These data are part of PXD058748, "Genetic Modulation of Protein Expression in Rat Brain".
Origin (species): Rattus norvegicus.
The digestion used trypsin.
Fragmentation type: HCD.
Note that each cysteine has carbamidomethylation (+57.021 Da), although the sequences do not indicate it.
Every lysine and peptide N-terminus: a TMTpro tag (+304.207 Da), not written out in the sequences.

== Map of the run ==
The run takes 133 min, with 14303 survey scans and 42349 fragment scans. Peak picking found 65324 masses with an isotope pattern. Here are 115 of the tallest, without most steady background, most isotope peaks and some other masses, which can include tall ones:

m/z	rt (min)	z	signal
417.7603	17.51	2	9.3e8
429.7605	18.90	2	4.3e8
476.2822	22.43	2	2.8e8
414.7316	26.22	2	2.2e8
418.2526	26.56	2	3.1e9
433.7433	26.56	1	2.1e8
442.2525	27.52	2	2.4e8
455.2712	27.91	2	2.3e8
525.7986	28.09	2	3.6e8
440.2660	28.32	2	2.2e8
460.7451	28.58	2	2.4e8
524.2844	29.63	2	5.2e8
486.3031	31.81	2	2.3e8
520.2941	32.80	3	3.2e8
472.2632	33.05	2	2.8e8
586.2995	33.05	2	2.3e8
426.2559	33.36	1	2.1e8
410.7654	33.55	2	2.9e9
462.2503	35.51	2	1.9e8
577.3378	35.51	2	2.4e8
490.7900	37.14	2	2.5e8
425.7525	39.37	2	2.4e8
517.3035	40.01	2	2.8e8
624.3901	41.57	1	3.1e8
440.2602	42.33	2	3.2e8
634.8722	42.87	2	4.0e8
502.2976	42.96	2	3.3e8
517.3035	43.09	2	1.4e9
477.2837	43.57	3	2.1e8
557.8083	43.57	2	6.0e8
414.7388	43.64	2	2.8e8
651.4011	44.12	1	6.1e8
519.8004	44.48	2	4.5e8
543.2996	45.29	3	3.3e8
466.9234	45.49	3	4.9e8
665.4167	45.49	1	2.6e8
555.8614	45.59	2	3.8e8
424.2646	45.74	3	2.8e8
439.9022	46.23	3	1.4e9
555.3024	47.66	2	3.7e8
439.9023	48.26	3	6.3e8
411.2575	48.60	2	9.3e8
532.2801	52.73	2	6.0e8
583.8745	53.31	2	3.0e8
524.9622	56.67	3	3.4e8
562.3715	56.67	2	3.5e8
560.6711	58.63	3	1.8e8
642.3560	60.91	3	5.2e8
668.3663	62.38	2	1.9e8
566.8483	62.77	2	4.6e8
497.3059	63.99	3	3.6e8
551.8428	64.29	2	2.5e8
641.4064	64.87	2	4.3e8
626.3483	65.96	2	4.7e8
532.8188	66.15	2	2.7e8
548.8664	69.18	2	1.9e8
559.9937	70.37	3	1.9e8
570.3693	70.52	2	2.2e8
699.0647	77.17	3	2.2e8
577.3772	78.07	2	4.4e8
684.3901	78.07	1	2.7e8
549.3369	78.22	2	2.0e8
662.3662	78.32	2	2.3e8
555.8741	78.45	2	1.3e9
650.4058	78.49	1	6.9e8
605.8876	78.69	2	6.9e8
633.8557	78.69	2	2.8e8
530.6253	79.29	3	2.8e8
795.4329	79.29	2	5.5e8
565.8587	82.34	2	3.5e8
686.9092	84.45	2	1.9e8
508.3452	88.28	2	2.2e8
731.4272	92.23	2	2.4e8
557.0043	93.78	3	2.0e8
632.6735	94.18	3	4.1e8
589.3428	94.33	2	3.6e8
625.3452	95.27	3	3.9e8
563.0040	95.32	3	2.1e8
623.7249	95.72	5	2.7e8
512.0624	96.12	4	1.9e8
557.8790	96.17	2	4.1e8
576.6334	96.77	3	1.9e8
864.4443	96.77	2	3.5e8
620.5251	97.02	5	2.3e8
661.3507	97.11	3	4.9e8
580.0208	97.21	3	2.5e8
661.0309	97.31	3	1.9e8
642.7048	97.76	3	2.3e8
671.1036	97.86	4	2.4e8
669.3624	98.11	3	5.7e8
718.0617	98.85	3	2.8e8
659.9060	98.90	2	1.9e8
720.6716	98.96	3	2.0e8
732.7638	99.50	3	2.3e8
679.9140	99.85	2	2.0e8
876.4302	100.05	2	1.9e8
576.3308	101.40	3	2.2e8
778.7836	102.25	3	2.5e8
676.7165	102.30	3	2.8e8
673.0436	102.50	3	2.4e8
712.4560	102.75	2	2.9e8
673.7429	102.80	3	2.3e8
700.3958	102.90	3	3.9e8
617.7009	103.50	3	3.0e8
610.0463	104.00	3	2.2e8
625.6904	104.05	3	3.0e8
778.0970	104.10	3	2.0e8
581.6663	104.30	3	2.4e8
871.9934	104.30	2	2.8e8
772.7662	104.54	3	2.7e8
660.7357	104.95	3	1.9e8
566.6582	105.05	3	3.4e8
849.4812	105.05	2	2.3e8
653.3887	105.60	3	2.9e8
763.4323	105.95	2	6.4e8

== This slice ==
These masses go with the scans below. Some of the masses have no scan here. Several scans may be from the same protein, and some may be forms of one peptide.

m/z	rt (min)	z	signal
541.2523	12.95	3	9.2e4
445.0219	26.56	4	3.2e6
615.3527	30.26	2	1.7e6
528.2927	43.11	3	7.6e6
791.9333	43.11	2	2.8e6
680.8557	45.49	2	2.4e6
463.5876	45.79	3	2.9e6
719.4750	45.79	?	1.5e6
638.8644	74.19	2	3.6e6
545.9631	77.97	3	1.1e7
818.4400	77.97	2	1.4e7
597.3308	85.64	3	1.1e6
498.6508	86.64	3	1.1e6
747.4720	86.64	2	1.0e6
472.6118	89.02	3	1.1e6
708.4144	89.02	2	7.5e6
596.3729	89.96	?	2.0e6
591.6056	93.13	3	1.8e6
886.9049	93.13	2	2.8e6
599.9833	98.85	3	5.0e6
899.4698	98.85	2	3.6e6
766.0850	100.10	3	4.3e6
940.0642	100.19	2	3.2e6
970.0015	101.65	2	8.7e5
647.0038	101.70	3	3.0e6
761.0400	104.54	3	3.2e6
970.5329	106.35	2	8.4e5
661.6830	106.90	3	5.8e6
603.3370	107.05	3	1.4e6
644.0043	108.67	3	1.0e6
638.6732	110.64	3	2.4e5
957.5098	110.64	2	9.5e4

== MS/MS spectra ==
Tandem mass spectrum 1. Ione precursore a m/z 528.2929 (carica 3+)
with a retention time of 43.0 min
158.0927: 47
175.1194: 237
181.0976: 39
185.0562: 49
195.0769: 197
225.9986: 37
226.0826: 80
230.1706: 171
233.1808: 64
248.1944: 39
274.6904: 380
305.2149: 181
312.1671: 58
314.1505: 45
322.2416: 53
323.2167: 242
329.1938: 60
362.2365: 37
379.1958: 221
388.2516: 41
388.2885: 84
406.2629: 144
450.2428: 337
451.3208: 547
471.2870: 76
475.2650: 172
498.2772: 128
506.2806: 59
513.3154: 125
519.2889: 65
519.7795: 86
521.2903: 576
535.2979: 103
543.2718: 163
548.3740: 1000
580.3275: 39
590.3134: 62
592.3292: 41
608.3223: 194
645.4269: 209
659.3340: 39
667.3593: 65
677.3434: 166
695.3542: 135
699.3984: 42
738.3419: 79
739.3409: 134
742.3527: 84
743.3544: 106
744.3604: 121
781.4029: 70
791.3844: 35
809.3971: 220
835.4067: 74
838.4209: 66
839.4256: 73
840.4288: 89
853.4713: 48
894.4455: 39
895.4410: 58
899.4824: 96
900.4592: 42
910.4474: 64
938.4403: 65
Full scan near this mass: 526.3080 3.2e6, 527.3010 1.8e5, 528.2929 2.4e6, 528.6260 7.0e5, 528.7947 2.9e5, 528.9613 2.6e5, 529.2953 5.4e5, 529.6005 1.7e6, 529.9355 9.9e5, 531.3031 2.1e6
Ranking: {"TDSSNEPPK": "firm"}
Ions assigned: y1 = 451.3208 | y2 = 548.3740 | y2^2 = 274.6904 | y3 = 645.4269 | y3^2 = 323.2167 | b1 = 406.2629 | b2 = 521.2903 | b3 = 608.3223 | b4 = 695.3542 | b5 = 809.3971 | b6 = 938.4403 | b3-H2O = 590.3134 | b4-H2O = 677.3434 | b5-H2O = 791.3844 | a3 = 580.3275 | a4 = 667.3593 | a5 = 781.4029 | a6 = 910.4474 | tag ion = 305.2149

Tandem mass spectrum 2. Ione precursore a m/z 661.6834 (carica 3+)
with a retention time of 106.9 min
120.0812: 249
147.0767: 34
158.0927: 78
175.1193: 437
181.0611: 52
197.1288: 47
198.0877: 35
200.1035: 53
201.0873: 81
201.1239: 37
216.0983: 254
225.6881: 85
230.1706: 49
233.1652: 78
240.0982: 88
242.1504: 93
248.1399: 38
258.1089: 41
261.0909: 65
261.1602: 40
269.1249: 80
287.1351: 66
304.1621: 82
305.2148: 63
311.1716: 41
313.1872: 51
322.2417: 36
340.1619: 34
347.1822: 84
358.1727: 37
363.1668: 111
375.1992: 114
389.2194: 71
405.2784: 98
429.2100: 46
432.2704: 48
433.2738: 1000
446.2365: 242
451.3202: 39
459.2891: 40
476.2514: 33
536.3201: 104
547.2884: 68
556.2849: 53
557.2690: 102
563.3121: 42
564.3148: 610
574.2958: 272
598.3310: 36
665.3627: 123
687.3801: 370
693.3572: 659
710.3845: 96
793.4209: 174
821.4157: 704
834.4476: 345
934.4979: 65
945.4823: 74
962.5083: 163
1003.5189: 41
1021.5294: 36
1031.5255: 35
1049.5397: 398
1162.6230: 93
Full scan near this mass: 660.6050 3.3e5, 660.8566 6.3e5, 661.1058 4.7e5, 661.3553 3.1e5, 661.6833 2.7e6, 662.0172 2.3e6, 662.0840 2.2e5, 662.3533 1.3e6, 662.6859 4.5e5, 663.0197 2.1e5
Ranking: {"QMEQISQFLQAAER": "firm"}
Ions assigned: y1 = 175.1193 | y2 = 304.1621 | y3 = 375.1992 | y4 = 446.2365 | y5 = 574.2958 | y6 = 687.3801 | y7 = 834.4476 | y8 = 962.5083 | y9 = 1049.5397 | y10 = 1162.6230 | b1 = 433.2738 | b2 = 564.3148 | b3 = 693.3572 | b4 = 821.4157 | b5 = 934.4979 | b6 = 1021.5294 | y1-NH3 = 158.0927 | y2-NH3 = 287.1351 | y3-NH3 = 358.1727 | y4-NH3 = 429.2100 | y5-H2O = 556.2849 | y5-NH3 = 557.2690 | y8-NH3 = 945.4823 | y9-H2O = 1031.5255 | b2-NH3 = 547.2884 | b6-H2O = 1003.5189 | a1 = 405.2784 | a2 = 536.3201 | a3 = 665.3627 | a4 = 793.4209 | internal-SQ-H2O = 198.0877 | internal-QA = 200.1035 | internal-AE = 201.0873 | internal-IS = 201.1239 | internal-SQ = 216.0983 | internal-FL-CO = 233.1652 | internal-EQ-H2O = 240.0982 | internal-QI = 242.1504 | internal-EQ = 258.1089 | internal-ME = 261.0909 | internal-FL = 261.1602 | internal-LQA = 313.1872 | internal-SQF = 363.1668 | internal-QFL = 389.2194 | internal-ISQF = 476.2514 | immonium F = 120.0812 | tag ion = 305.2148

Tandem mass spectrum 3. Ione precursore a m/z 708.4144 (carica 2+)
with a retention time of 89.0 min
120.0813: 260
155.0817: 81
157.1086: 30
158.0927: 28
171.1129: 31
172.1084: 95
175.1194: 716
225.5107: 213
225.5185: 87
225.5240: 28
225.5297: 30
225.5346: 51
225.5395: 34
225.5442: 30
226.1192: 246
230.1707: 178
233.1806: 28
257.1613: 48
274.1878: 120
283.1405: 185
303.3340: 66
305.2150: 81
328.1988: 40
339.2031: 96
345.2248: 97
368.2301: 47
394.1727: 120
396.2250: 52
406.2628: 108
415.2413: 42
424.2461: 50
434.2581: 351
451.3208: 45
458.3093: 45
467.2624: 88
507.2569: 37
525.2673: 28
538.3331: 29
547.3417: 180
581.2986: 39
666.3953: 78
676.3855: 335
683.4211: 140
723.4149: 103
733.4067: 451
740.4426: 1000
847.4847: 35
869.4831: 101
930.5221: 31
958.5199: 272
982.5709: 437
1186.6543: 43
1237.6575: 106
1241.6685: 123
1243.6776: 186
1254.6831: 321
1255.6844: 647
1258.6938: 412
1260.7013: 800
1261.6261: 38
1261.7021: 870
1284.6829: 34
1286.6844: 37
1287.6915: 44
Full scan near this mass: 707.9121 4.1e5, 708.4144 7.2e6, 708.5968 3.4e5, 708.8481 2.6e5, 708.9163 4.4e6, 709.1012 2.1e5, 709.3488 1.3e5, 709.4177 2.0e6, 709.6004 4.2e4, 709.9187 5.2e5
Ranking: {"ELEGPQIAVR": "firm"}
Ions assigned: y1 = 175.1194 | y2 = 274.1878 | y3 = 345.2248 | y4 = 458.3093 | y6 = 683.4211 | y7 = 740.4426 | y8 = 869.4831 | y9 = 982.5709 | b1 = 434.2581 | b2 = 547.3417 | b3 = 676.3855 | b4 = 733.4067 | b6 = 958.5199 | y1-H2O = 157.1086 | y1-NH3 = 158.0927 | y2-NH3 = 257.1613 | y3-NH3 = 328.1988 | y6-NH3 = 666.3953 | y7-NH3 = 723.4149 | a1 = 406.2628 | a6 = 930.5221 | internal-GP = 155.0817 | internal-AV = 171.1129 | internal-PQ = 226.1192 | internal-GPQ = 283.1405 | internal-PQI = 339.2031 | internal-GPQI = 396.2250 | tag ion = 305.2150

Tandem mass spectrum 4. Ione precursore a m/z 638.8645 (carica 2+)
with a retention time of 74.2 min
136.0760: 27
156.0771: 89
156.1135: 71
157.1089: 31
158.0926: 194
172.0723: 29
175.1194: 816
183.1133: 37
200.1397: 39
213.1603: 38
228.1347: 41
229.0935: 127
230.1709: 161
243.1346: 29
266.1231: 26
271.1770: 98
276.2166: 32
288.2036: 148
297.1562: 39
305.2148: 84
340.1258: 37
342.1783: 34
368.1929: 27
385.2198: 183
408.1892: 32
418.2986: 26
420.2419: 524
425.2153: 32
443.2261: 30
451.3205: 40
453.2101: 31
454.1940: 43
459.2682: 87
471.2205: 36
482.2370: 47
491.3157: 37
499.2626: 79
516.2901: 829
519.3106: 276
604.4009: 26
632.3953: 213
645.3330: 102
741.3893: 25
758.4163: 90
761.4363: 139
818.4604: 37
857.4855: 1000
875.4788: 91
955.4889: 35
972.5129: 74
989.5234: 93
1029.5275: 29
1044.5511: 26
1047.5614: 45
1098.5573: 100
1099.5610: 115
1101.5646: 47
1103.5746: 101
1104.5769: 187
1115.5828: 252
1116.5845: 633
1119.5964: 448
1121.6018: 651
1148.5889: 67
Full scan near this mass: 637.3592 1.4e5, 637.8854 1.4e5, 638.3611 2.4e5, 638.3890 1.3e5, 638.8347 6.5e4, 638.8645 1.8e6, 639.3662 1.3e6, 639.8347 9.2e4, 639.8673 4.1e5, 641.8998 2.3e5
Ranking: {"DVLEGGNLR": "firm"}
Ions assigned: y1 = 175.1194 | y2 = 288.2036 | y4 = 459.2682 | y5 = 516.2901 | y6 = 645.3330 | y7 = 758.4163 | y8 = 857.4855 | b1 = 420.2419 | b2 = 519.3106 | b3 = 632.3953 | b4 = 761.4363 | b5 = 818.4604 | b6 = 875.4788 | b7 = 989.5234 | y1-H2O = 157.1089 | y1-NH3 = 158.0926 | y2-NH3 = 271.1770 | y3-NH3 = 385.2198 | y5-NH3 = 499.2626 | y7-NH3 = 741.3893 | a2 = 491.3157 | a3 = 604.4009 | internal-GN = 172.0723 | internal-NL-CO = 200.1397 | internal-VL = 213.1603 | internal-NL = 228.1347 | internal-GGN = 229.0935 | internal-LE = 243.1346 | internal-GGNL = 342.1783 | tag ion = 305.2148

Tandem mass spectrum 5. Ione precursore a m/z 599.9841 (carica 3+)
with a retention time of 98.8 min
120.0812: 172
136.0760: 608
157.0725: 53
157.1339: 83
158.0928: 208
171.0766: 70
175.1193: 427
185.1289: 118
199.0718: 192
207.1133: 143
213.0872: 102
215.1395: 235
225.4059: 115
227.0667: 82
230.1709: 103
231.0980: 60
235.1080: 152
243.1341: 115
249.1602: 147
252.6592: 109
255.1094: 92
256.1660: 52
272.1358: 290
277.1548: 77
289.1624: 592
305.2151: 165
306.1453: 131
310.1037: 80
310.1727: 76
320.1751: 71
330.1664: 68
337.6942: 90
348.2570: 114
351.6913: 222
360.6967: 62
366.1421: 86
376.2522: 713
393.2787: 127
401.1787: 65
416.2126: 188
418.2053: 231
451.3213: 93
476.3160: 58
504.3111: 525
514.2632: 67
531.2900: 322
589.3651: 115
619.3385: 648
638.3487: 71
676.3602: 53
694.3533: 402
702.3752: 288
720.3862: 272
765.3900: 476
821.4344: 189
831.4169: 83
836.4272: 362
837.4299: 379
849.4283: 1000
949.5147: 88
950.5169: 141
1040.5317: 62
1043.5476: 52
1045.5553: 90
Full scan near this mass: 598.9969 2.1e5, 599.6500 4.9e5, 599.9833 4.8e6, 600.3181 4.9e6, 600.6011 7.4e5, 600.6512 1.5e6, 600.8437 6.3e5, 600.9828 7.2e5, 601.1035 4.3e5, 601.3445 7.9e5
Ranking: {"AQDTELAAYLENR": "firm"}
Ions assigned: y1 = 175.1193 | y2 = 289.1624 | y3 = 418.2053 | y4 = 531.2900 | y5 = 694.3533 | y6 = 765.3900 | y7 = 836.4272 | y8 = 949.5147 | b1 = 376.2522 | b2 = 504.3111 | b3 = 619.3385 | b4 = 720.3862 | b5 = 849.4283 | y1-NH3 = 158.0928 | y2-NH3 = 272.1358 | y3-NH3 = 401.1787 | y4-NH3 = 514.2632 | b4-H2O = 702.3752 | b5-H2O = 831.4169 | a1 = 348.2570 | a2 = 476.3160 | a5 = 821.4344 | internal-LA-CO = 157.1339 | internal-LA = 185.1289 | internal-AY-CO = 207.1133 | internal-TE-H2O = 213.0872 | internal-EL-CO = 215.1395 | internal-TE = 231.0980 | internal-AY = 235.1080 | internal-EL = 243.1341 | internal-YL-CO = 249.1602 | internal-LAA = 256.1660 | internal-YL = 277.1548 | internal-AAY = 306.1453 | immonium Y = 136.0760 | tag ion = 305.2151 | y7 13C = 837.4299

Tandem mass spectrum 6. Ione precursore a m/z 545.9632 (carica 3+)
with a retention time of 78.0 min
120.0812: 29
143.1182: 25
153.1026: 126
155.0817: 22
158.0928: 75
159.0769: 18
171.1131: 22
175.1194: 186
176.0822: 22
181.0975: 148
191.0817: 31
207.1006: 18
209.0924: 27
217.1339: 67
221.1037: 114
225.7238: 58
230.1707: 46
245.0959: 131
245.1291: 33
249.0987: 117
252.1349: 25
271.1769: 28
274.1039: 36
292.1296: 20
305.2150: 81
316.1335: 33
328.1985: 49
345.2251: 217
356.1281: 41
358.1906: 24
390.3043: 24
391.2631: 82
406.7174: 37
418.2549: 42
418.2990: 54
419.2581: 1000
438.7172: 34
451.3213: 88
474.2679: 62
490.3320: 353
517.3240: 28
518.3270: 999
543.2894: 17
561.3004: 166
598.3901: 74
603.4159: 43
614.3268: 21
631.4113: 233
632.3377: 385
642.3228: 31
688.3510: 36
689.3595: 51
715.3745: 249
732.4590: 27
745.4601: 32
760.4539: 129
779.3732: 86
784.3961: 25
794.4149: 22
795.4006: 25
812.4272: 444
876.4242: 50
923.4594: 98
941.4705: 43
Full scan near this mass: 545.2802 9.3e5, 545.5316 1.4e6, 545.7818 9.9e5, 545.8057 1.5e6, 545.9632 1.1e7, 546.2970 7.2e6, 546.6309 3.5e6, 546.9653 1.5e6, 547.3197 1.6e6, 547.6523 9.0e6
Ranking: {"NVIEPM(ox)ASEGLR": "firm"}
Ions assigned: y1 = 175.1194 | y3 = 345.2251 | y4 = 474.2679 | y5 = 561.3004 | y6 = 632.3377 | y7 = 779.3732 | y8 = 876.4242 | y8^2 = 438.7172 | b1 = 419.2581 | b2 = 518.3270 | b3 = 631.4113 | b4 = 760.4539 | y1-NH3 = 158.0928 | y2-NH3 = 271.1769 | y3-NH3 = 328.1985 | y5-H2O = 543.2894 | y6-H2O = 614.3268 | y7-CH4SO = 715.3745 | y8-CH4SO = 812.4272 | y8-CH4SO^2 = 406.7174 | y9-CH4SO = 941.4705 | a1 = 391.2631 | a2 = 490.3320 | a3 = 603.4159 | a4 = 732.4590 | internal-GL-CO = 143.1182 | internal-AS = 159.0769 | internal-GL = 171.1131 | internal-PM(ox) = 245.0959 | internal-SEG = 274.1039 | internal-PM(ox)A = 316.1335 | tag ion = 305.2150

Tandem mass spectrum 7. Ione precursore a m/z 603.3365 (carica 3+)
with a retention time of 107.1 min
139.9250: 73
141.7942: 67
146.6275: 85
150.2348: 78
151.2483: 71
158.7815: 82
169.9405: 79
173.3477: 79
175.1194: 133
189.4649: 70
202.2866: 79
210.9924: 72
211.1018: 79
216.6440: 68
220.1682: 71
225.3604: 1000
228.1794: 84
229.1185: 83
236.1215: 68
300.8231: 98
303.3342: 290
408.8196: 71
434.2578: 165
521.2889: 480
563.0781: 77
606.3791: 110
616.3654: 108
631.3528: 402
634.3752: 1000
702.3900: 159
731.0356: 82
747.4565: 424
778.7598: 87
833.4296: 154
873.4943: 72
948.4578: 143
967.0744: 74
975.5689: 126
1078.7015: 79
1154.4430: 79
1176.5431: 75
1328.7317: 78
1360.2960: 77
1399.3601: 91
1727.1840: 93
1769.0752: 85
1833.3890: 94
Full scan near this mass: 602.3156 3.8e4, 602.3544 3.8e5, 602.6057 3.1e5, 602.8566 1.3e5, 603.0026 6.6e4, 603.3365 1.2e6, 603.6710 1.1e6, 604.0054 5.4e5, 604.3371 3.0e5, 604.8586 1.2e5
Ranking: {"ESLLLDMASLQQR": "firm"}
Ions assigned: y1 = 175.1194 | y5 = 631.3528 | y6 = 702.3900 | y7 = 833.4296 | y8 = 948.4578 | b1 = 434.2578 | b2 = 521.2889 | b3 = 634.3752 | b4 = 747.4565 | b6 = 975.5689 | b3-H2O = 616.3654 | a3 = 606.3791 | internal-LD = 229.1185

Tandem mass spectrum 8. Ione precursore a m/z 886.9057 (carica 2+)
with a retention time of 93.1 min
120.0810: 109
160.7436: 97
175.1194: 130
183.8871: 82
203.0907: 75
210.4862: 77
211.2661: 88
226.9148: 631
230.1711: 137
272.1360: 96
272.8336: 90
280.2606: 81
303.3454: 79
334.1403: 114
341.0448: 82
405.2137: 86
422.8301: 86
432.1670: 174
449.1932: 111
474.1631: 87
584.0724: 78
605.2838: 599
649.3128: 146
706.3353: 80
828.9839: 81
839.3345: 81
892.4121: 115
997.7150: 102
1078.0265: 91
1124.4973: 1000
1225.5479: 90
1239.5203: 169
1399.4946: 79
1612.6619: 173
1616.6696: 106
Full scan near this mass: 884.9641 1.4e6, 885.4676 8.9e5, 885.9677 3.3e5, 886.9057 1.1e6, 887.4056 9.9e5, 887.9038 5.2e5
Ranking: {"NDDGWFEGVCNR": "firm"}
Ions assigned: y1 = 175.1194 | y3 = 449.1932 | y5 = 605.2838 | y9 = 1124.4973 | y10 = 1239.5203 | b3 = 649.3128 | b4 = 706.3353 | b5 = 892.4121 | b8 = 1225.5479 | y2-NH3 = 272.1360 | y3-NH3 = 432.1670 | internal-FEG = 334.1403 | internal-DDGW = 474.1631 | immonium F = 120.0810

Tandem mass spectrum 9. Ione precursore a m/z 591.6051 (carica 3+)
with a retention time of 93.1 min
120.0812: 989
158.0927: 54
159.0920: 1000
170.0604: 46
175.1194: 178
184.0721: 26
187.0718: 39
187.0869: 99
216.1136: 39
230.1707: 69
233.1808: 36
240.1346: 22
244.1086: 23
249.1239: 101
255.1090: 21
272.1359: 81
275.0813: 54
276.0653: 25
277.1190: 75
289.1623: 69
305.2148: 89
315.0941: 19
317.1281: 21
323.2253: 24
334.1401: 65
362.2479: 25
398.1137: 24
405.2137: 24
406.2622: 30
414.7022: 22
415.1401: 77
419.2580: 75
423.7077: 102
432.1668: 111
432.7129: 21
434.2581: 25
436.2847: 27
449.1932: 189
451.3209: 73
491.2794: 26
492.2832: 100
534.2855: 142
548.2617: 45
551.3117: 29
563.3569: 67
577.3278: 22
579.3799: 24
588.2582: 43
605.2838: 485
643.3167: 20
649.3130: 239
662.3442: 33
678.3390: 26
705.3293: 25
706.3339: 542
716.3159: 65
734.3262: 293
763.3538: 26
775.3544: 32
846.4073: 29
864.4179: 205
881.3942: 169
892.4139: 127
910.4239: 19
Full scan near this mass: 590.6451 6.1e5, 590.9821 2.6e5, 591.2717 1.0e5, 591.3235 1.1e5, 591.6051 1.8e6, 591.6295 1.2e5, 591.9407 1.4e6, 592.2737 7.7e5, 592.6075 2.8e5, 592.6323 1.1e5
Same neutral mass as scan 8, in a different charge state and at about the same time. Shared peaks include that scan's b3, b4, b5, y1, y3 and y5.
Ranking: {"NDDGWFEGVCNR": "firm"}
Ions assigned: y1 = 175.1194 | y2 = 289.1623 | y3 = 449.1932 | y4 = 548.2617 | y5 = 605.2838 | y6 = 734.3262 | y7 = 881.3942 | b1 = 419.2580 | b2 = 534.2855 | b3 = 649.3130 | b4 = 706.3339 | b5 = 892.4139 | y1-NH3 = 158.0927 | y2-NH3 = 272.1359 | y3-NH3 = 432.1668 | y5-NH3 = 588.2582 | y6-H2O = 716.3159 | a4 = 678.3390 | a5 = 864.4179 | internal-EG = 187.0718 | internal-GW-CO = 216.1136 | internal-GW = 244.1086 | internal-FE-CO = 249.1239 | internal-CN = 275.0813 | internal-FE = 277.1190 | internal-GVC = 317.1281 | internal-FEG = 334.1401 | immonium F = 120.0812 | immonium W = 159.0920 | tag ion = 305.2148

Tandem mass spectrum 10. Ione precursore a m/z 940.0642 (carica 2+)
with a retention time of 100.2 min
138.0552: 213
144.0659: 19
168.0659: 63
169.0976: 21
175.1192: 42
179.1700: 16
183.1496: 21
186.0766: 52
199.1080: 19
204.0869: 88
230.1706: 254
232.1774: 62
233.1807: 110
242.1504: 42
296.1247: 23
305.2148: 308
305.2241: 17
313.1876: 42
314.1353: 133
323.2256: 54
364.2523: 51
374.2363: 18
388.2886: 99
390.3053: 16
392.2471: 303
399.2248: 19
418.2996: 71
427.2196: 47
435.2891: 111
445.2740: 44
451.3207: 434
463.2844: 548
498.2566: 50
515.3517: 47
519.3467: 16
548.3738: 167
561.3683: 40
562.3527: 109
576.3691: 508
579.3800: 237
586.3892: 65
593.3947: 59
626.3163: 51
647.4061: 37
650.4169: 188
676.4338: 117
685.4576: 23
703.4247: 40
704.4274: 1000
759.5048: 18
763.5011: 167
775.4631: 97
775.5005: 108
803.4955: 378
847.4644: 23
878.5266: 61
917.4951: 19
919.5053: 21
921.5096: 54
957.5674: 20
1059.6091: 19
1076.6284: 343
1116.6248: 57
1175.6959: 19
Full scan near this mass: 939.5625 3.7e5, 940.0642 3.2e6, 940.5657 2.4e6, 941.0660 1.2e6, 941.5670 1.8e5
Ranking: {"SAIQVPTDLAQK": "firm"}
Ions assigned: y1 = 451.3207 | y2 = 579.3800 | y3 = 650.4169 | y4 = 763.5011 | y5 = 878.5266 | y7 = 1076.6284 | y8 = 1175.6959 | b1 = 392.2471 | b2 = 463.2844 | b3 = 576.3691 | b4 = 704.4274 | b5 = 803.4955 | b8 = 1116.6248 | y2-H2O = 561.3683 | y2-NH3 = 562.3527 | y7-NH3 = 1059.6091 | b2-H2O = 445.2740 | a1 = 364.2523 | a2 = 435.2891 | a3 = 548.3738 | a4 = 676.4338 | a5 = 775.5005 | internal-PT = 199.1080 | internal-IQ = 242.1504 | internal-PTD-H2O = 296.1247 | internal-AIQ = 313.1876 | internal-PTD = 314.1353 | internal-PTDL = 427.2196 | internal-PTDLA = 498.2566 | internal-PTDLAQ = 626.3163 | tag ion = 305.2148

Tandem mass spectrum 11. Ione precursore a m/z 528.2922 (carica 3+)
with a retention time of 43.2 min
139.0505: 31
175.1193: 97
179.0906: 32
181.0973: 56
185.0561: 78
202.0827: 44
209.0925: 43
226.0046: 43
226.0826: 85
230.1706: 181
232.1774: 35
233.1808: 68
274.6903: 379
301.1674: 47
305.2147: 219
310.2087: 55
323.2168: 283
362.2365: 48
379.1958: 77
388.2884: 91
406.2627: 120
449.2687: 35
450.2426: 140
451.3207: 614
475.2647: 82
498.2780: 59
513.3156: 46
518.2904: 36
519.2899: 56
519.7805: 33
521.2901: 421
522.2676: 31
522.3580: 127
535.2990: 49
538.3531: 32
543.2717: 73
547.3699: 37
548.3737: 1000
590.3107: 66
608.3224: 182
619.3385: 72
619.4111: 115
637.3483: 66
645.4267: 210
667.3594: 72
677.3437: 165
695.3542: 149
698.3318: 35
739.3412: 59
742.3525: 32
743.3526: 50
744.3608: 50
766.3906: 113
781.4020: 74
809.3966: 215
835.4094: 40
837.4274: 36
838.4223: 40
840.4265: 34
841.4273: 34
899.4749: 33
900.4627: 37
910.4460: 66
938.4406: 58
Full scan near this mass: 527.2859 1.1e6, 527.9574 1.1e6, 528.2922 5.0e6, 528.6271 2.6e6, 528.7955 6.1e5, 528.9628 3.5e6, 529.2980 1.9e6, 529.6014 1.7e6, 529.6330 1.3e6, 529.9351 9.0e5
Same precursor as scan 1 and at about the same time. Recurring here: that scan's b4, b5, b6, y1, y2, y2^2, y3 and y3^2.
Ranking: {"TDSSNEPPK": "firm"}
Ions assigned: y1 = 451.3207 | y2 = 548.3737 | y2^2 = 274.6903 | y3 = 645.4267 | y3^2 = 323.2168 | b1 = 406.2627 | b2 = 521.2901 | b3 = 608.3224 | b4 = 695.3542 | b5 = 809.3966 | b6 = 938.4406 | b3-H2O = 590.3107 | b4-H2O = 677.3437 | a4 = 667.3594 | a5 = 781.4020 | a6 = 910.4460 | internal-SN = 202.0827 | tag ion = 305.2147

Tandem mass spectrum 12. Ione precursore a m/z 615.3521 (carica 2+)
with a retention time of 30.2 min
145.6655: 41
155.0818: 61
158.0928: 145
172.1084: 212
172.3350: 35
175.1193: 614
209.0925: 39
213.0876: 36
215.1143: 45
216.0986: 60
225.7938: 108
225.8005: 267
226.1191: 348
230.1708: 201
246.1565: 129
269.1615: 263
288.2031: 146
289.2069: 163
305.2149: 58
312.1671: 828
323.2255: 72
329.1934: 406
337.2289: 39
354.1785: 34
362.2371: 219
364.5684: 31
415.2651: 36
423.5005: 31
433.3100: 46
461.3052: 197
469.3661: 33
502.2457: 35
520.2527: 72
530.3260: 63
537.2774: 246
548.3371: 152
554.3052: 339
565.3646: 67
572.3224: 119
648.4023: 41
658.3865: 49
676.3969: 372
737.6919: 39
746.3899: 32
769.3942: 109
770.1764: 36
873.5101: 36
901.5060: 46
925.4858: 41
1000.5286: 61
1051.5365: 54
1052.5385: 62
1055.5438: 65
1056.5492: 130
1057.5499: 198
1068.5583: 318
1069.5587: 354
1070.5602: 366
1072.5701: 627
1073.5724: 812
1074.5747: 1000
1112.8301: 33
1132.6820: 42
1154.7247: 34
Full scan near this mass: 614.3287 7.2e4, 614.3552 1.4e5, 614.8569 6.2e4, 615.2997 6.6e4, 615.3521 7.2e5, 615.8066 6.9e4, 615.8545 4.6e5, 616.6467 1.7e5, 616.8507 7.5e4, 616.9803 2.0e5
Ranking: {"GVSQPQPGR": "firm"}
Ions assigned: y1 = 175.1193 | y3 = 329.1934 | y5 = 554.3052 | y7 = 769.3942 | b1 = 362.2371 | b2 = 461.3052 | b3 = 548.3371 | b4 = 676.3969 | b6 = 901.5060 | y1-NH3 = 158.0928 | y2-NH3 = 215.1143 | y3-NH3 = 312.1671 | y5-NH3 = 537.2774 | b3-H2O = 530.3260 | b4-H2O = 658.3865 | a2 = 433.3100 | a4 = 648.4023 | a6 = 873.5101 | internal-QPQ = 354.1785 | tag ion = 305.2149

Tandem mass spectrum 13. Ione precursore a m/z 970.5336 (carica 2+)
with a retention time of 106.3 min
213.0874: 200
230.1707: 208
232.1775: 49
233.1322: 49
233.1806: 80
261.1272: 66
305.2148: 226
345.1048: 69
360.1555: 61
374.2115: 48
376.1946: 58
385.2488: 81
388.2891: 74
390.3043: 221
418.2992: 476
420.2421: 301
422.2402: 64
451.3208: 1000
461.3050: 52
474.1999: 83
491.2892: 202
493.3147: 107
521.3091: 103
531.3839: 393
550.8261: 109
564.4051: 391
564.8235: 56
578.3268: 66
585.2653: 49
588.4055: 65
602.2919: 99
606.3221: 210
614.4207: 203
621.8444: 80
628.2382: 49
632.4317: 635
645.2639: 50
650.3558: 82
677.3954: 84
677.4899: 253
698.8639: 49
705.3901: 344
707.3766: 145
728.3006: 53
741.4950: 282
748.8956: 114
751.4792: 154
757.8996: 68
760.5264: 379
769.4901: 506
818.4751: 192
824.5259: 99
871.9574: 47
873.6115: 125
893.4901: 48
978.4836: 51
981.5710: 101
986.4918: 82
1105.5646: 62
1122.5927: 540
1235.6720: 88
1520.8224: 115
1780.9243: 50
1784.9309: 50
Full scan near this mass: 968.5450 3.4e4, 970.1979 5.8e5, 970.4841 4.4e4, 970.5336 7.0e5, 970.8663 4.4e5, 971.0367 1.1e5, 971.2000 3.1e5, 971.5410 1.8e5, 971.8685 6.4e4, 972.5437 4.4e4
Ranking: {"DWVIPPINVPENSR": "good"}
Ions assigned: y3 = 376.1946 | y5 = 602.2919 | y10 = 1122.5927 | y11 = 1235.6720 | y13 = 1520.8224 | b1 = 420.2421 | b2 = 606.3221 | b3 = 705.3901 | b4 = 818.4751 | y5-NH3 = 585.2653 | y10-NH3 = 1105.5646 | a2 = 578.3268 | a3 = 677.3954 | internal-PPIN = 422.2402 | internal-PPINV = 521.3091 | internal-PINVPE = 650.3558 | tag ion = 305.2148

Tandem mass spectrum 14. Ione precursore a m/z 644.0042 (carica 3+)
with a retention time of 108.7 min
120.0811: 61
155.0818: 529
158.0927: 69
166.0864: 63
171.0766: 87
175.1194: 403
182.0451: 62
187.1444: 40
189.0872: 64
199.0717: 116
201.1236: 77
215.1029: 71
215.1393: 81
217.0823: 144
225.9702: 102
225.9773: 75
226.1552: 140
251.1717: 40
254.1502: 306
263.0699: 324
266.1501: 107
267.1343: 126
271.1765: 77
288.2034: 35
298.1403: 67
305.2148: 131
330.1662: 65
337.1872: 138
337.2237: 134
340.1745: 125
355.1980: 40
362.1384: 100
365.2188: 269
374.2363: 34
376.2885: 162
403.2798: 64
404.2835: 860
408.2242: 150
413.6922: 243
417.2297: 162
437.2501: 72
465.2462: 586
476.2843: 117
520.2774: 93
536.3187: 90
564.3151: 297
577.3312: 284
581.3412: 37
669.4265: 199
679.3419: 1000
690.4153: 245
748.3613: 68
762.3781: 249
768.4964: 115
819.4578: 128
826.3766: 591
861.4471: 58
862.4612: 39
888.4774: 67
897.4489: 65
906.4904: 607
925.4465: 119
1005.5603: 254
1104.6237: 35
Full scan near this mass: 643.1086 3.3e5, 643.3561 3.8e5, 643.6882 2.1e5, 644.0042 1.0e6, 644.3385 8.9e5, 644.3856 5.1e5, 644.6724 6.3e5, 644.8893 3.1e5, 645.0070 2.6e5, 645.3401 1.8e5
Ranking: {"CVDM(ox)VVSELTSTIR": "firm"}
Ions assigned: y1 = 175.1194 | y2 = 288.2034 | y4 = 476.2843 | y5 = 577.3312 | y6 = 690.4153 | y7 = 819.4578 | y8 = 906.4904 | y9 = 1005.5603 | y10 = 1104.6237 | b1 = 465.2462 | b2 = 564.3151 | b3 = 679.3419 | b4 = 826.3766 | b5 = 925.4465 | y1-NH3 = 158.0927 | y2-NH3 = 271.1765 | y8-H2O = 888.4774 | b4-CH4SO = 762.3781 | b5-CH4SO = 861.4471 | a1 = 437.2501 | a2 = 536.3187 | a5 = 897.4489 | internal-TS-H2O = 171.0766 | internal-LT-CO = 187.1444 | internal-TS = 189.0872 | internal-SE-H2O = 199.0717 | internal-VD = 215.1029 | internal-LT = 215.1393 | internal-SE = 217.0823 | internal-DM(ox) = 263.0699 | internal-SEL = 330.1662 | internal-VDM(ox) = 362.1384 | tag ion = 305.2148

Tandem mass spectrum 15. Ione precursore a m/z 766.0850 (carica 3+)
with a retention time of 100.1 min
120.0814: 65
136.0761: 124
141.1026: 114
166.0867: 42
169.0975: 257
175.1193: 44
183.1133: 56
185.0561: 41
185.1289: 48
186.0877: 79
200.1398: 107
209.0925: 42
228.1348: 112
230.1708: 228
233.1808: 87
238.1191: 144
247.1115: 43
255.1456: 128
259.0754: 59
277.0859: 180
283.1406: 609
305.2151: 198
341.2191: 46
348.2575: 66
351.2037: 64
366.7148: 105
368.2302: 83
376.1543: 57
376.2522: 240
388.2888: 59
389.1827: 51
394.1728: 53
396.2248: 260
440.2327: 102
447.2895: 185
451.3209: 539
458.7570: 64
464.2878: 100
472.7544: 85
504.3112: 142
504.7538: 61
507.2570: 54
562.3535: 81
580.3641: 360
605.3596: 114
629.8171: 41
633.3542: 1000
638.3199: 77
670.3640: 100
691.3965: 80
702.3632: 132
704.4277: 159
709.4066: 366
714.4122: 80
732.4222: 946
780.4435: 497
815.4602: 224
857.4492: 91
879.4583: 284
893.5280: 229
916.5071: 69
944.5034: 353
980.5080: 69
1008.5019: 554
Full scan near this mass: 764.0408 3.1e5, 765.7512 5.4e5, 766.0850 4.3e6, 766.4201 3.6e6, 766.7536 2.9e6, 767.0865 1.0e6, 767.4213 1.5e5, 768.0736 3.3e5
Ranking: {"AAGEVM(ox)EPANLLAEEK": "firm"}
Ions assigned: y1 = 451.3209 | y2 = 580.3641 | y3 = 709.4066 | y4 = 780.4435 | y5 = 893.5280 | b1 = 376.2522 | b2 = 447.2895 | b3 = 504.3112 | b4 = 633.3542 | b5 = 732.4222 | b6 = 879.4583 | b7 = 1008.5019 | y2-H2O = 562.3535 | y3-H2O = 691.3965 | b5-H2O = 714.4122 | b6-CH4SO = 815.4602 | b7-CH4SO = 944.5034 | a1 = 348.2575 | a4 = 605.3596 | a5 = 704.4277 | a7 = 980.5080 | internal-PA-CO = 141.1026 | internal-PA = 169.0975 | internal-LA = 185.1289 | internal-AN = 186.0877 | internal-NL-CO = 200.1398 | internal-NL = 228.1348 | internal-VM(ox) = 247.1115 | internal-M(ox)E-H2O = 259.0754 | internal-M(ox)E = 277.0859 | internal-PAN = 283.1406 | internal-NLL = 341.2191 | internal-EVM(ox) = 376.1543 | internal-PANL = 396.2248 | tag ion = 305.2151

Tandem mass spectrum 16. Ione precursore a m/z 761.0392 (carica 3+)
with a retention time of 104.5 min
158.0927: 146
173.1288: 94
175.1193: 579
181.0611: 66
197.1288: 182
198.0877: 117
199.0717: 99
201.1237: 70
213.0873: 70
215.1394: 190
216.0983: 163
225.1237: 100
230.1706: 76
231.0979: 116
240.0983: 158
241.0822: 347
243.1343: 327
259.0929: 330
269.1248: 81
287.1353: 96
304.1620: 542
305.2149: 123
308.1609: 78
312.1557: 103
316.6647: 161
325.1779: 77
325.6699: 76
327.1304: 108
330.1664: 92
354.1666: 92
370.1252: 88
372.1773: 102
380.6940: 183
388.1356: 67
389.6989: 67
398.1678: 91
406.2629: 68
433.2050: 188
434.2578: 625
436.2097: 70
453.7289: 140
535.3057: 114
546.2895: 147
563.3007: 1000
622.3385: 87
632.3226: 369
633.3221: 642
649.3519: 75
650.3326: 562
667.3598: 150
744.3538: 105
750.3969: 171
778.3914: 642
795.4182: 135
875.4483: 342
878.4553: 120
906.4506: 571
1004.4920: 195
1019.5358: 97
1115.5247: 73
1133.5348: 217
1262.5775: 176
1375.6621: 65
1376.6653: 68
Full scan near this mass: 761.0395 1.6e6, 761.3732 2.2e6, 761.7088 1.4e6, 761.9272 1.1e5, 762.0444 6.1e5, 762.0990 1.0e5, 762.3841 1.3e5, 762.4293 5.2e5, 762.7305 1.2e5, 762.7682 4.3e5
Ranking: {"EESQQLEEELESLEER": "firm"}
Ions assigned: y1 = 175.1193 | y2 = 304.1620 | y3 = 433.2050 | y4 = 546.2895 | y5 = 633.3221 | y7 = 875.4483 | y8 = 1004.4920 | y9 = 1133.5348 | y10 = 1262.5775 | y11 = 1375.6621 | b1 = 434.2578 | b2 = 563.3007 | b3 = 650.3326 | b4 = 778.3914 | b5 = 906.4506 | b6 = 1019.5358 | y1-NH3 = 158.0927 | y2-NH3 = 287.1353 | y5-H2O^2 = 308.1609 | y6-H2O = 744.3538 | y9-H2O = 1115.5247 | b3-H2O = 632.3226 | a1 = 406.2629 | a2 = 535.3057 | a3 = 622.3385 | a4 = 750.3969 | a5 = 878.4553 | internal-SL-CO = 173.1288 | internal-SQ-H2O = 198.0877 | internal-SL = 201.1237 | internal-LE-CO = 215.1394 | internal-SQ = 216.0983 | internal-LE-H2O = 225.1237 | internal-EE-CO = 231.0979 | internal-EE-H2O = 241.0822 | internal-LE = 243.1343 | internal-EE = 259.0929 | internal-LES-H2O = 312.1557 | internal-LES = 330.1664 | internal-LEE-H2O = 354.1666 | internal-EEE-H2O = 370.1252 | internal-LEE = 372.1773 | internal-EEE = 388.1356 | tag ion = 305.2149 | y11 13C = 1376.6653

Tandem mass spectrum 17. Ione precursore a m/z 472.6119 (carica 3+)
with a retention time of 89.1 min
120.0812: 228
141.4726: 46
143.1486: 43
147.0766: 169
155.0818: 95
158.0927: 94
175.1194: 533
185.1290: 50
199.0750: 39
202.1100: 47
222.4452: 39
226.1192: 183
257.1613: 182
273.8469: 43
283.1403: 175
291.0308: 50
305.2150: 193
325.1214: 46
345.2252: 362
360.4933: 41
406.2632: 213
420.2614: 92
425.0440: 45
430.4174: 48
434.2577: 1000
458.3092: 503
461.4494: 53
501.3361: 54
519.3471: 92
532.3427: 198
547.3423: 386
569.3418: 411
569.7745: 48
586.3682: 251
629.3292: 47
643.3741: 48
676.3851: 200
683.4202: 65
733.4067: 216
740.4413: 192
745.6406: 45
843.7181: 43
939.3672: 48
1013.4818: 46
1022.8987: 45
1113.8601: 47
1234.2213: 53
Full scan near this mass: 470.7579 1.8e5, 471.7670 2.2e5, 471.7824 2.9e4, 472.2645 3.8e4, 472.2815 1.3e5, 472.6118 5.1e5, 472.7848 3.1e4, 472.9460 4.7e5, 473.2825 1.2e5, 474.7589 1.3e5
The same neutral mass as scan 3, in a different charge state and at about the same time. Recurring here: scan 3's b2, b3, b4, y1, y3, y4, y6 and y7.
Ranking: {"ELEGPQIAVR": "firm"}
Ions assigned: y1 = 175.1194 | y3 = 345.2252 | y4 = 458.3092 | y5 = 586.3682 | y6 = 683.4202 | y7 = 740.4413 | b1 = 434.2577 | b2 = 547.3423 | b3 = 676.3851 | b4 = 733.4067 | y1-NH3 = 158.0927 | y2-NH3 = 257.1613 | y5-NH3 = 569.3418 | a1 = 406.2632 | a2 = 519.3471 | internal-GP = 155.0818 | internal-IA = 185.1290 | internal-PQ = 226.1192 | internal-GPQ = 283.1403 | tag ion = 305.2150

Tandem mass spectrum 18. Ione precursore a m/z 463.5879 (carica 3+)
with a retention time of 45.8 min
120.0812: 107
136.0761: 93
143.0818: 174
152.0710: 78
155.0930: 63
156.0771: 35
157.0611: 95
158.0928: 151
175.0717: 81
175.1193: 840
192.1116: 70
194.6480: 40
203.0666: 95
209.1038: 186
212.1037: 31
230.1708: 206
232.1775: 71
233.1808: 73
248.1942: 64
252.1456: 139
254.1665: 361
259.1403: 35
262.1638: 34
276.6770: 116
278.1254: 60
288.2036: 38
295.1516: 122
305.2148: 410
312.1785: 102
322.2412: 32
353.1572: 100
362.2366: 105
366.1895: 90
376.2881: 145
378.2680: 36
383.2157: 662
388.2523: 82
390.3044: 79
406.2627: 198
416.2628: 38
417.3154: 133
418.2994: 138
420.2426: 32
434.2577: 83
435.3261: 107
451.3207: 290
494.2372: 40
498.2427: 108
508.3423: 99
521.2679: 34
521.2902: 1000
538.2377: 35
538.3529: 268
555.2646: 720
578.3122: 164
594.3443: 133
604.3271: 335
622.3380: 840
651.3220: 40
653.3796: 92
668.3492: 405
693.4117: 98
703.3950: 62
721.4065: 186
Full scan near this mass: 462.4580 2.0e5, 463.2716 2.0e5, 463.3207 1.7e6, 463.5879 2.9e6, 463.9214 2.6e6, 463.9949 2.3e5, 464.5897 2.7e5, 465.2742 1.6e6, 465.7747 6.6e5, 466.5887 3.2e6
Ranking: {"TDTVLGDAHR": "firm"}
Ions assigned: y1 = 175.1193 | y2 = 312.1785 | y3 = 383.2157 | y3^2 = 192.1116 | y4 = 498.2427 | y5 = 555.2646 | y6 = 668.3492 | b1 = 406.2627 | b2 = 521.2902 | b3 = 622.3380 | b4 = 721.4065 | y1-NH3 = 158.0928 | y2-NH3 = 295.1516 | y3-NH3 = 366.1895 | y5-NH3 = 538.2377 | y6-NH3 = 651.3220 | b3-H2O = 604.3271 | b4-H2O = 703.3950 | a1 = 378.2680 | a3 = 594.3443 | a4 = 693.4117 | internal-AH = 209.1038 | tag ion = 305.2148

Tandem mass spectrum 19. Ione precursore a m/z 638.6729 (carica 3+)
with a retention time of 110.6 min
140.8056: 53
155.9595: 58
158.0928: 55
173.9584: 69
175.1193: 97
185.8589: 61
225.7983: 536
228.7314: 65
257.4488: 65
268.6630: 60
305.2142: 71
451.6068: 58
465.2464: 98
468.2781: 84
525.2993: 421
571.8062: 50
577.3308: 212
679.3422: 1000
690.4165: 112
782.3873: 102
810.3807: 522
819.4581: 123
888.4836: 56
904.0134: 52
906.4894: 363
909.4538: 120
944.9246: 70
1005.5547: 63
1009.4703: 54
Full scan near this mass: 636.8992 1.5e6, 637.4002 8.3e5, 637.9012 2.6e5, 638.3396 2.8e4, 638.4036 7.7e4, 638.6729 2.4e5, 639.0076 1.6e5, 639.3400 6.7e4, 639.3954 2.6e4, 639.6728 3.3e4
Compared with scan 14, the neutral mass is about 15.99 Da lighter. Recurring here: scan 14's b1, b3, y1, y5, y6, y7, y8 and y9. Shifted by that mass: scan 14's b4 to 810.3807, b5 to 909.4538.
Ranking: {"CVDMVVSELTSTIR": "firm"}
Ions assigned: y1 = 175.1193 | y5 = 577.3308 | y6 = 690.4165 | y7 = 819.4581 | y8 = 906.4894 | y9 = 1005.5547 | b1 = 465.2464 | b3 = 679.3422 | b4 = 810.3807 | b5 = 909.4538 | y1-NH3 = 158.0928 | y8-H2O = 888.4836 | a4 = 782.3873 | tag ion = 305.2142

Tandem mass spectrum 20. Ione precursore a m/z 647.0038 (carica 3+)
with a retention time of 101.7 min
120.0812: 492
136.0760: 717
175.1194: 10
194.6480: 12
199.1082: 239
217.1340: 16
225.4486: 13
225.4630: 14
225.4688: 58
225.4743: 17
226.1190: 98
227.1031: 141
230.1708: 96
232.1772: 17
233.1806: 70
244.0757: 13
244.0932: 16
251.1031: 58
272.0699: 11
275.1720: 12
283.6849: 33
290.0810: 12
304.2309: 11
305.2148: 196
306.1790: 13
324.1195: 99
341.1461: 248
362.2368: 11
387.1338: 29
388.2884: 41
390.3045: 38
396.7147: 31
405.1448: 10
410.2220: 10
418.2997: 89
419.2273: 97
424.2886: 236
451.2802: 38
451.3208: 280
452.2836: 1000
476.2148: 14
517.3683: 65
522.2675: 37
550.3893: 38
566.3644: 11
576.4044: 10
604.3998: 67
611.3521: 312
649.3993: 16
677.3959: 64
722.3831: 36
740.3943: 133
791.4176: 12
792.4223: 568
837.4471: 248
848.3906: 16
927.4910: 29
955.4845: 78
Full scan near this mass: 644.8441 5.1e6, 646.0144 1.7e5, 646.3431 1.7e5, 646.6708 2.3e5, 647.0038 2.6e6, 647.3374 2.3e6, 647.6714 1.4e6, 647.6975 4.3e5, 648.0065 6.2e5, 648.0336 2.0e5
Ranking: {"FPQDYFPECK": "firm"}
Ions assigned: y1 = 451.3208 | y2 = 611.3521 | y2^2 = 306.1790 | y3 = 740.3943 | y4 = 837.4471 | y4^2 = 419.2273 | b1 = 452.2836 | b3 = 677.3959 | b4 = 792.4223 | b5 = 955.4845 | y3-H2O = 722.3831 | y4-H2O^2 = 410.2220 | a1 = 424.2886 | a3 = 649.3993 | a5 = 927.4910 | internal-PE-CO = 199.1082 | internal-PQ = 226.1190 | internal-PE = 227.1031 | internal-QD = 244.0932 | internal-EC-H2O = 272.0699 | internal-EC = 290.0810 | internal-PQD = 341.1461 | internal-PEC = 387.1338 | immonium F = 120.0812 | immonium Y = 136.0760 | tag ion = 305.2148

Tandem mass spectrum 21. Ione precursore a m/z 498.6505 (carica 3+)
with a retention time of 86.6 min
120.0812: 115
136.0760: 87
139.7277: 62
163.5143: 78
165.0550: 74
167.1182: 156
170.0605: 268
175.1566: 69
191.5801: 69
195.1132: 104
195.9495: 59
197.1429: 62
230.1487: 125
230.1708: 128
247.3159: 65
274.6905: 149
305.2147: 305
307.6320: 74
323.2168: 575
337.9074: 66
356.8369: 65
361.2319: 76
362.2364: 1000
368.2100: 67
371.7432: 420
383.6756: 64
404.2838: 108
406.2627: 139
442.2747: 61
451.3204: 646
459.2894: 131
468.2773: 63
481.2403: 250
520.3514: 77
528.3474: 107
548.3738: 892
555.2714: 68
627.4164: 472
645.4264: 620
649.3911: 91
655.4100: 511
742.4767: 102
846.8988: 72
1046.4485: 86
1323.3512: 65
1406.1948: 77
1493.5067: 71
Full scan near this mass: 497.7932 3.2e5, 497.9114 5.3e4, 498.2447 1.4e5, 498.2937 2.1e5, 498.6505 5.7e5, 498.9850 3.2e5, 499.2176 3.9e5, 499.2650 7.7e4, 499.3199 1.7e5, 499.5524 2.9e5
Ranking: {"GPPVPPPPK": "firm"}
Ions assigned: y1 = 451.3204 | y2 = 548.3738 | y2^2 = 274.6905 | y3 = 645.4264 | y3^2 = 323.2168 | y4 = 742.4767 | y4^2 = 371.7432 | b1 = 362.2364 | b2 = 459.2894 | b4 = 655.4100 | y3-H2O = 627.4164 | a3 = 528.3474 | internal-PP-CO = 167.1182 | internal-PP = 195.1132 | tag ion = 305.2147

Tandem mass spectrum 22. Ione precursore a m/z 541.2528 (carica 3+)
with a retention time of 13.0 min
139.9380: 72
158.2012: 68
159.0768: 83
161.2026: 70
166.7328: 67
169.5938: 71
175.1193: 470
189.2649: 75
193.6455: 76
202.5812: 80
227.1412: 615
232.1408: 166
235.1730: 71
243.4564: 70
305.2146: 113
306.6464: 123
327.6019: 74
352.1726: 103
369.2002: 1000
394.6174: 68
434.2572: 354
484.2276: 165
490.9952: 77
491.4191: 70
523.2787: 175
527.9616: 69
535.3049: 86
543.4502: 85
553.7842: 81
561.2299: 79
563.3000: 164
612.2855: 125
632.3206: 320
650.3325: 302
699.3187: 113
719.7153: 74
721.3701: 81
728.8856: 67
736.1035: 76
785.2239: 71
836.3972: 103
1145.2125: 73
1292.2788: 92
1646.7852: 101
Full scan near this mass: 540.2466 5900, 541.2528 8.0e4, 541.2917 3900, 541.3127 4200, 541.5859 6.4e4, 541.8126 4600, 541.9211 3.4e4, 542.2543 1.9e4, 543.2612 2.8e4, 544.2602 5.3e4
Ranking: {"EESADSSGADHGR": "firm"}
Ions assigned: y1 = 175.1193 | y2 = 232.1408 | y3 = 369.2002 | y4 = 484.2276 | y6 = 612.2855 | y6^2 = 306.6464 | y7 = 699.3187 | b1 = 434.2572 | b2 = 563.3000 | b3 = 650.3325 | b4 = 721.3701 | b5 = 836.3972 | y3-NH3 = 352.1726 | b3-H2O = 632.3206 | a2 = 535.3049 | internal-SA = 159.0768 | tag ion = 305.2146

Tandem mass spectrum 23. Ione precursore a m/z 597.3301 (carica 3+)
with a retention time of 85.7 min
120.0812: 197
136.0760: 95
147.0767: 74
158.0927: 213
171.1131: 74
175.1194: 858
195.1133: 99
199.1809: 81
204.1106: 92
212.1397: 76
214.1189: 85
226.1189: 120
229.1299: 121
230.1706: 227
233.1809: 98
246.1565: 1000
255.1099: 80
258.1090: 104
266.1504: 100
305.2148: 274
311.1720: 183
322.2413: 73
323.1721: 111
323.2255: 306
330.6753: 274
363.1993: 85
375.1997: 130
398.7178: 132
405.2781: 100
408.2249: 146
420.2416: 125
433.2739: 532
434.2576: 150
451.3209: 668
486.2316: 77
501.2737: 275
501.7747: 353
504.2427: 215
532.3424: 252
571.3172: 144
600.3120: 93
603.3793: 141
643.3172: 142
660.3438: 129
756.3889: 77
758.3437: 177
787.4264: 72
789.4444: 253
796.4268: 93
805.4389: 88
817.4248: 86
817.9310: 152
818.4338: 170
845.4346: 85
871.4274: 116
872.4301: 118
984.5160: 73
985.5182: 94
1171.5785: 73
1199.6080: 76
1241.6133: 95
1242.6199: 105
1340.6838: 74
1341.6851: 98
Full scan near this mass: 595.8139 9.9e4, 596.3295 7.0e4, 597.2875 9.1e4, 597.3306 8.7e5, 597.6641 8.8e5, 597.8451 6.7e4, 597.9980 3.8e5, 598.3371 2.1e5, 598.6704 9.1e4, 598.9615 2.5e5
Ranking: {"QVAADLLDREEAR": "firm"}
Ions assigned: y1 = 175.1194 | y2 = 246.1565 | y3 = 375.1997 | y4 = 504.2427 | y5 = 660.3438 | y5^2 = 330.6753 | y8^2 = 501.2737 | b1 = 433.2739 | b2 = 532.3424 | b3 = 603.3793 | b5 = 789.4444 | y1-NH3 = 158.0927 | y2-NH3 = 229.1299 | y4-H2O = 486.2316 | y5-NH3 = 643.3172 | y6-NH3 = 758.3437 | y7-NH3 = 871.4274 | y8-NH3 = 984.5160 | y11-NH3 = 1241.6133 | y12-NH3 = 1340.6838 | a1 = 405.2781 | internal-VA = 171.1131 | internal-AAD = 258.1090 | tag ion = 305.2148 | y7-NH3 13C = 872.4301 | y11-NH3 13C = 1242.6199 | y12-NH3 13C = 1341.6851

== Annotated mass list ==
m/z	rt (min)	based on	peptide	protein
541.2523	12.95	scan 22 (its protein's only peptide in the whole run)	EESADSSGADHGR	Dnaaf2 (rests on one peptide)
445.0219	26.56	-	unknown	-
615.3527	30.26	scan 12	GVSQPQPGR	Tagln2
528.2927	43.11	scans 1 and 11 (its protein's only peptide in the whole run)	TDSSNEPPK	Kinesin-like protein (A6HED4) (rests on one peptide)
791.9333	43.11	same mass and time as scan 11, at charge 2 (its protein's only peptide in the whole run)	TDSSNEPPK	Kinesin-like protein (A6HED4) (rests on one peptide)
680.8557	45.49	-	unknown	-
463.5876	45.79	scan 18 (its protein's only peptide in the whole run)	TDTVLGDAHR	Sox8 (rests on one peptide)
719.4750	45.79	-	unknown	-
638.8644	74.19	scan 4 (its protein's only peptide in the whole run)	DVLEGGNLR	Samd4b (rests on one peptide)
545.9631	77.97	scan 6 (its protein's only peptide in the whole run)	NVIEPM(ox)ASEGLR	Atp2b4 (rests on one peptide)
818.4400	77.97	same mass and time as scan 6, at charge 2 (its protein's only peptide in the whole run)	NVIEPM(ox)ASEGLR	Atp2b4 (rests on one peptide)
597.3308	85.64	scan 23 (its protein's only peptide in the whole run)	QVAADLLDREEAR	Fra10ac1 (rests on one peptide)
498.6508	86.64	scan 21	GPPVPPPPK	Bin1
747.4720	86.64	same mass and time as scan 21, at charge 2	GPPVPPPPK	Bin1
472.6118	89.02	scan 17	ELEGPQIAVR	Gga3
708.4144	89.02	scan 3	ELEGPQIAVR	Gga3
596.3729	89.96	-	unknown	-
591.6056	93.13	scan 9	NDDGWFEGVCNR	Abi1
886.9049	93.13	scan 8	NDDGWFEGVCNR	Abi1
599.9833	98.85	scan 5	AQDTELAAYLENR	Dgkz
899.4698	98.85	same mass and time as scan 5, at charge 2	AQDTELAAYLENR	Dgkz
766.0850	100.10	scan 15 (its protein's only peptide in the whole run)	AAGEVM(ox)EPANLLAEEK	Atp6v1d (rests on one peptide)
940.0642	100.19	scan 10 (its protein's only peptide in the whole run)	SAIQVPTDLAQK	Rab33b (rests on one peptide)
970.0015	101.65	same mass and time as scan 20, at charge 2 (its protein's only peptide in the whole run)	FPQDYFPECK	Inpp5a (rests on one peptide)
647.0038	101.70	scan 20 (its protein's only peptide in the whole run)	FPQDYFPECK	Inpp5a (rests on one peptide)
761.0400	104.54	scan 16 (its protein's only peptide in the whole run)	EESQQLEEELESLEER	Mtmr7 (rests on one peptide)
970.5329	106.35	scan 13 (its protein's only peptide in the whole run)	DWVIPPINVPENSR	Cdh4 (rests on one peptide)
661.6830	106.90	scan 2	QMEQISQFLQAAER	Tagln2
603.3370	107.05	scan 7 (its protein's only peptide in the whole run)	ESLLLDMASLQQR	Clstn3 (rests on one peptide)
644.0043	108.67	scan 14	CVDM(ox)VVSELTSTIR	Dnm1
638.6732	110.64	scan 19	CVDMVVSELTSTIR	Dnm1
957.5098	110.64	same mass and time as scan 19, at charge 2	CVDMVVSELTSTIR	Dnm1

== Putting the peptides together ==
- Scans 2 and 12: 2 peptides of Transgelin-2 (Tagln2, Q5XFX0). These scans cover residues 41-49 and 89-102 of its 199 residues.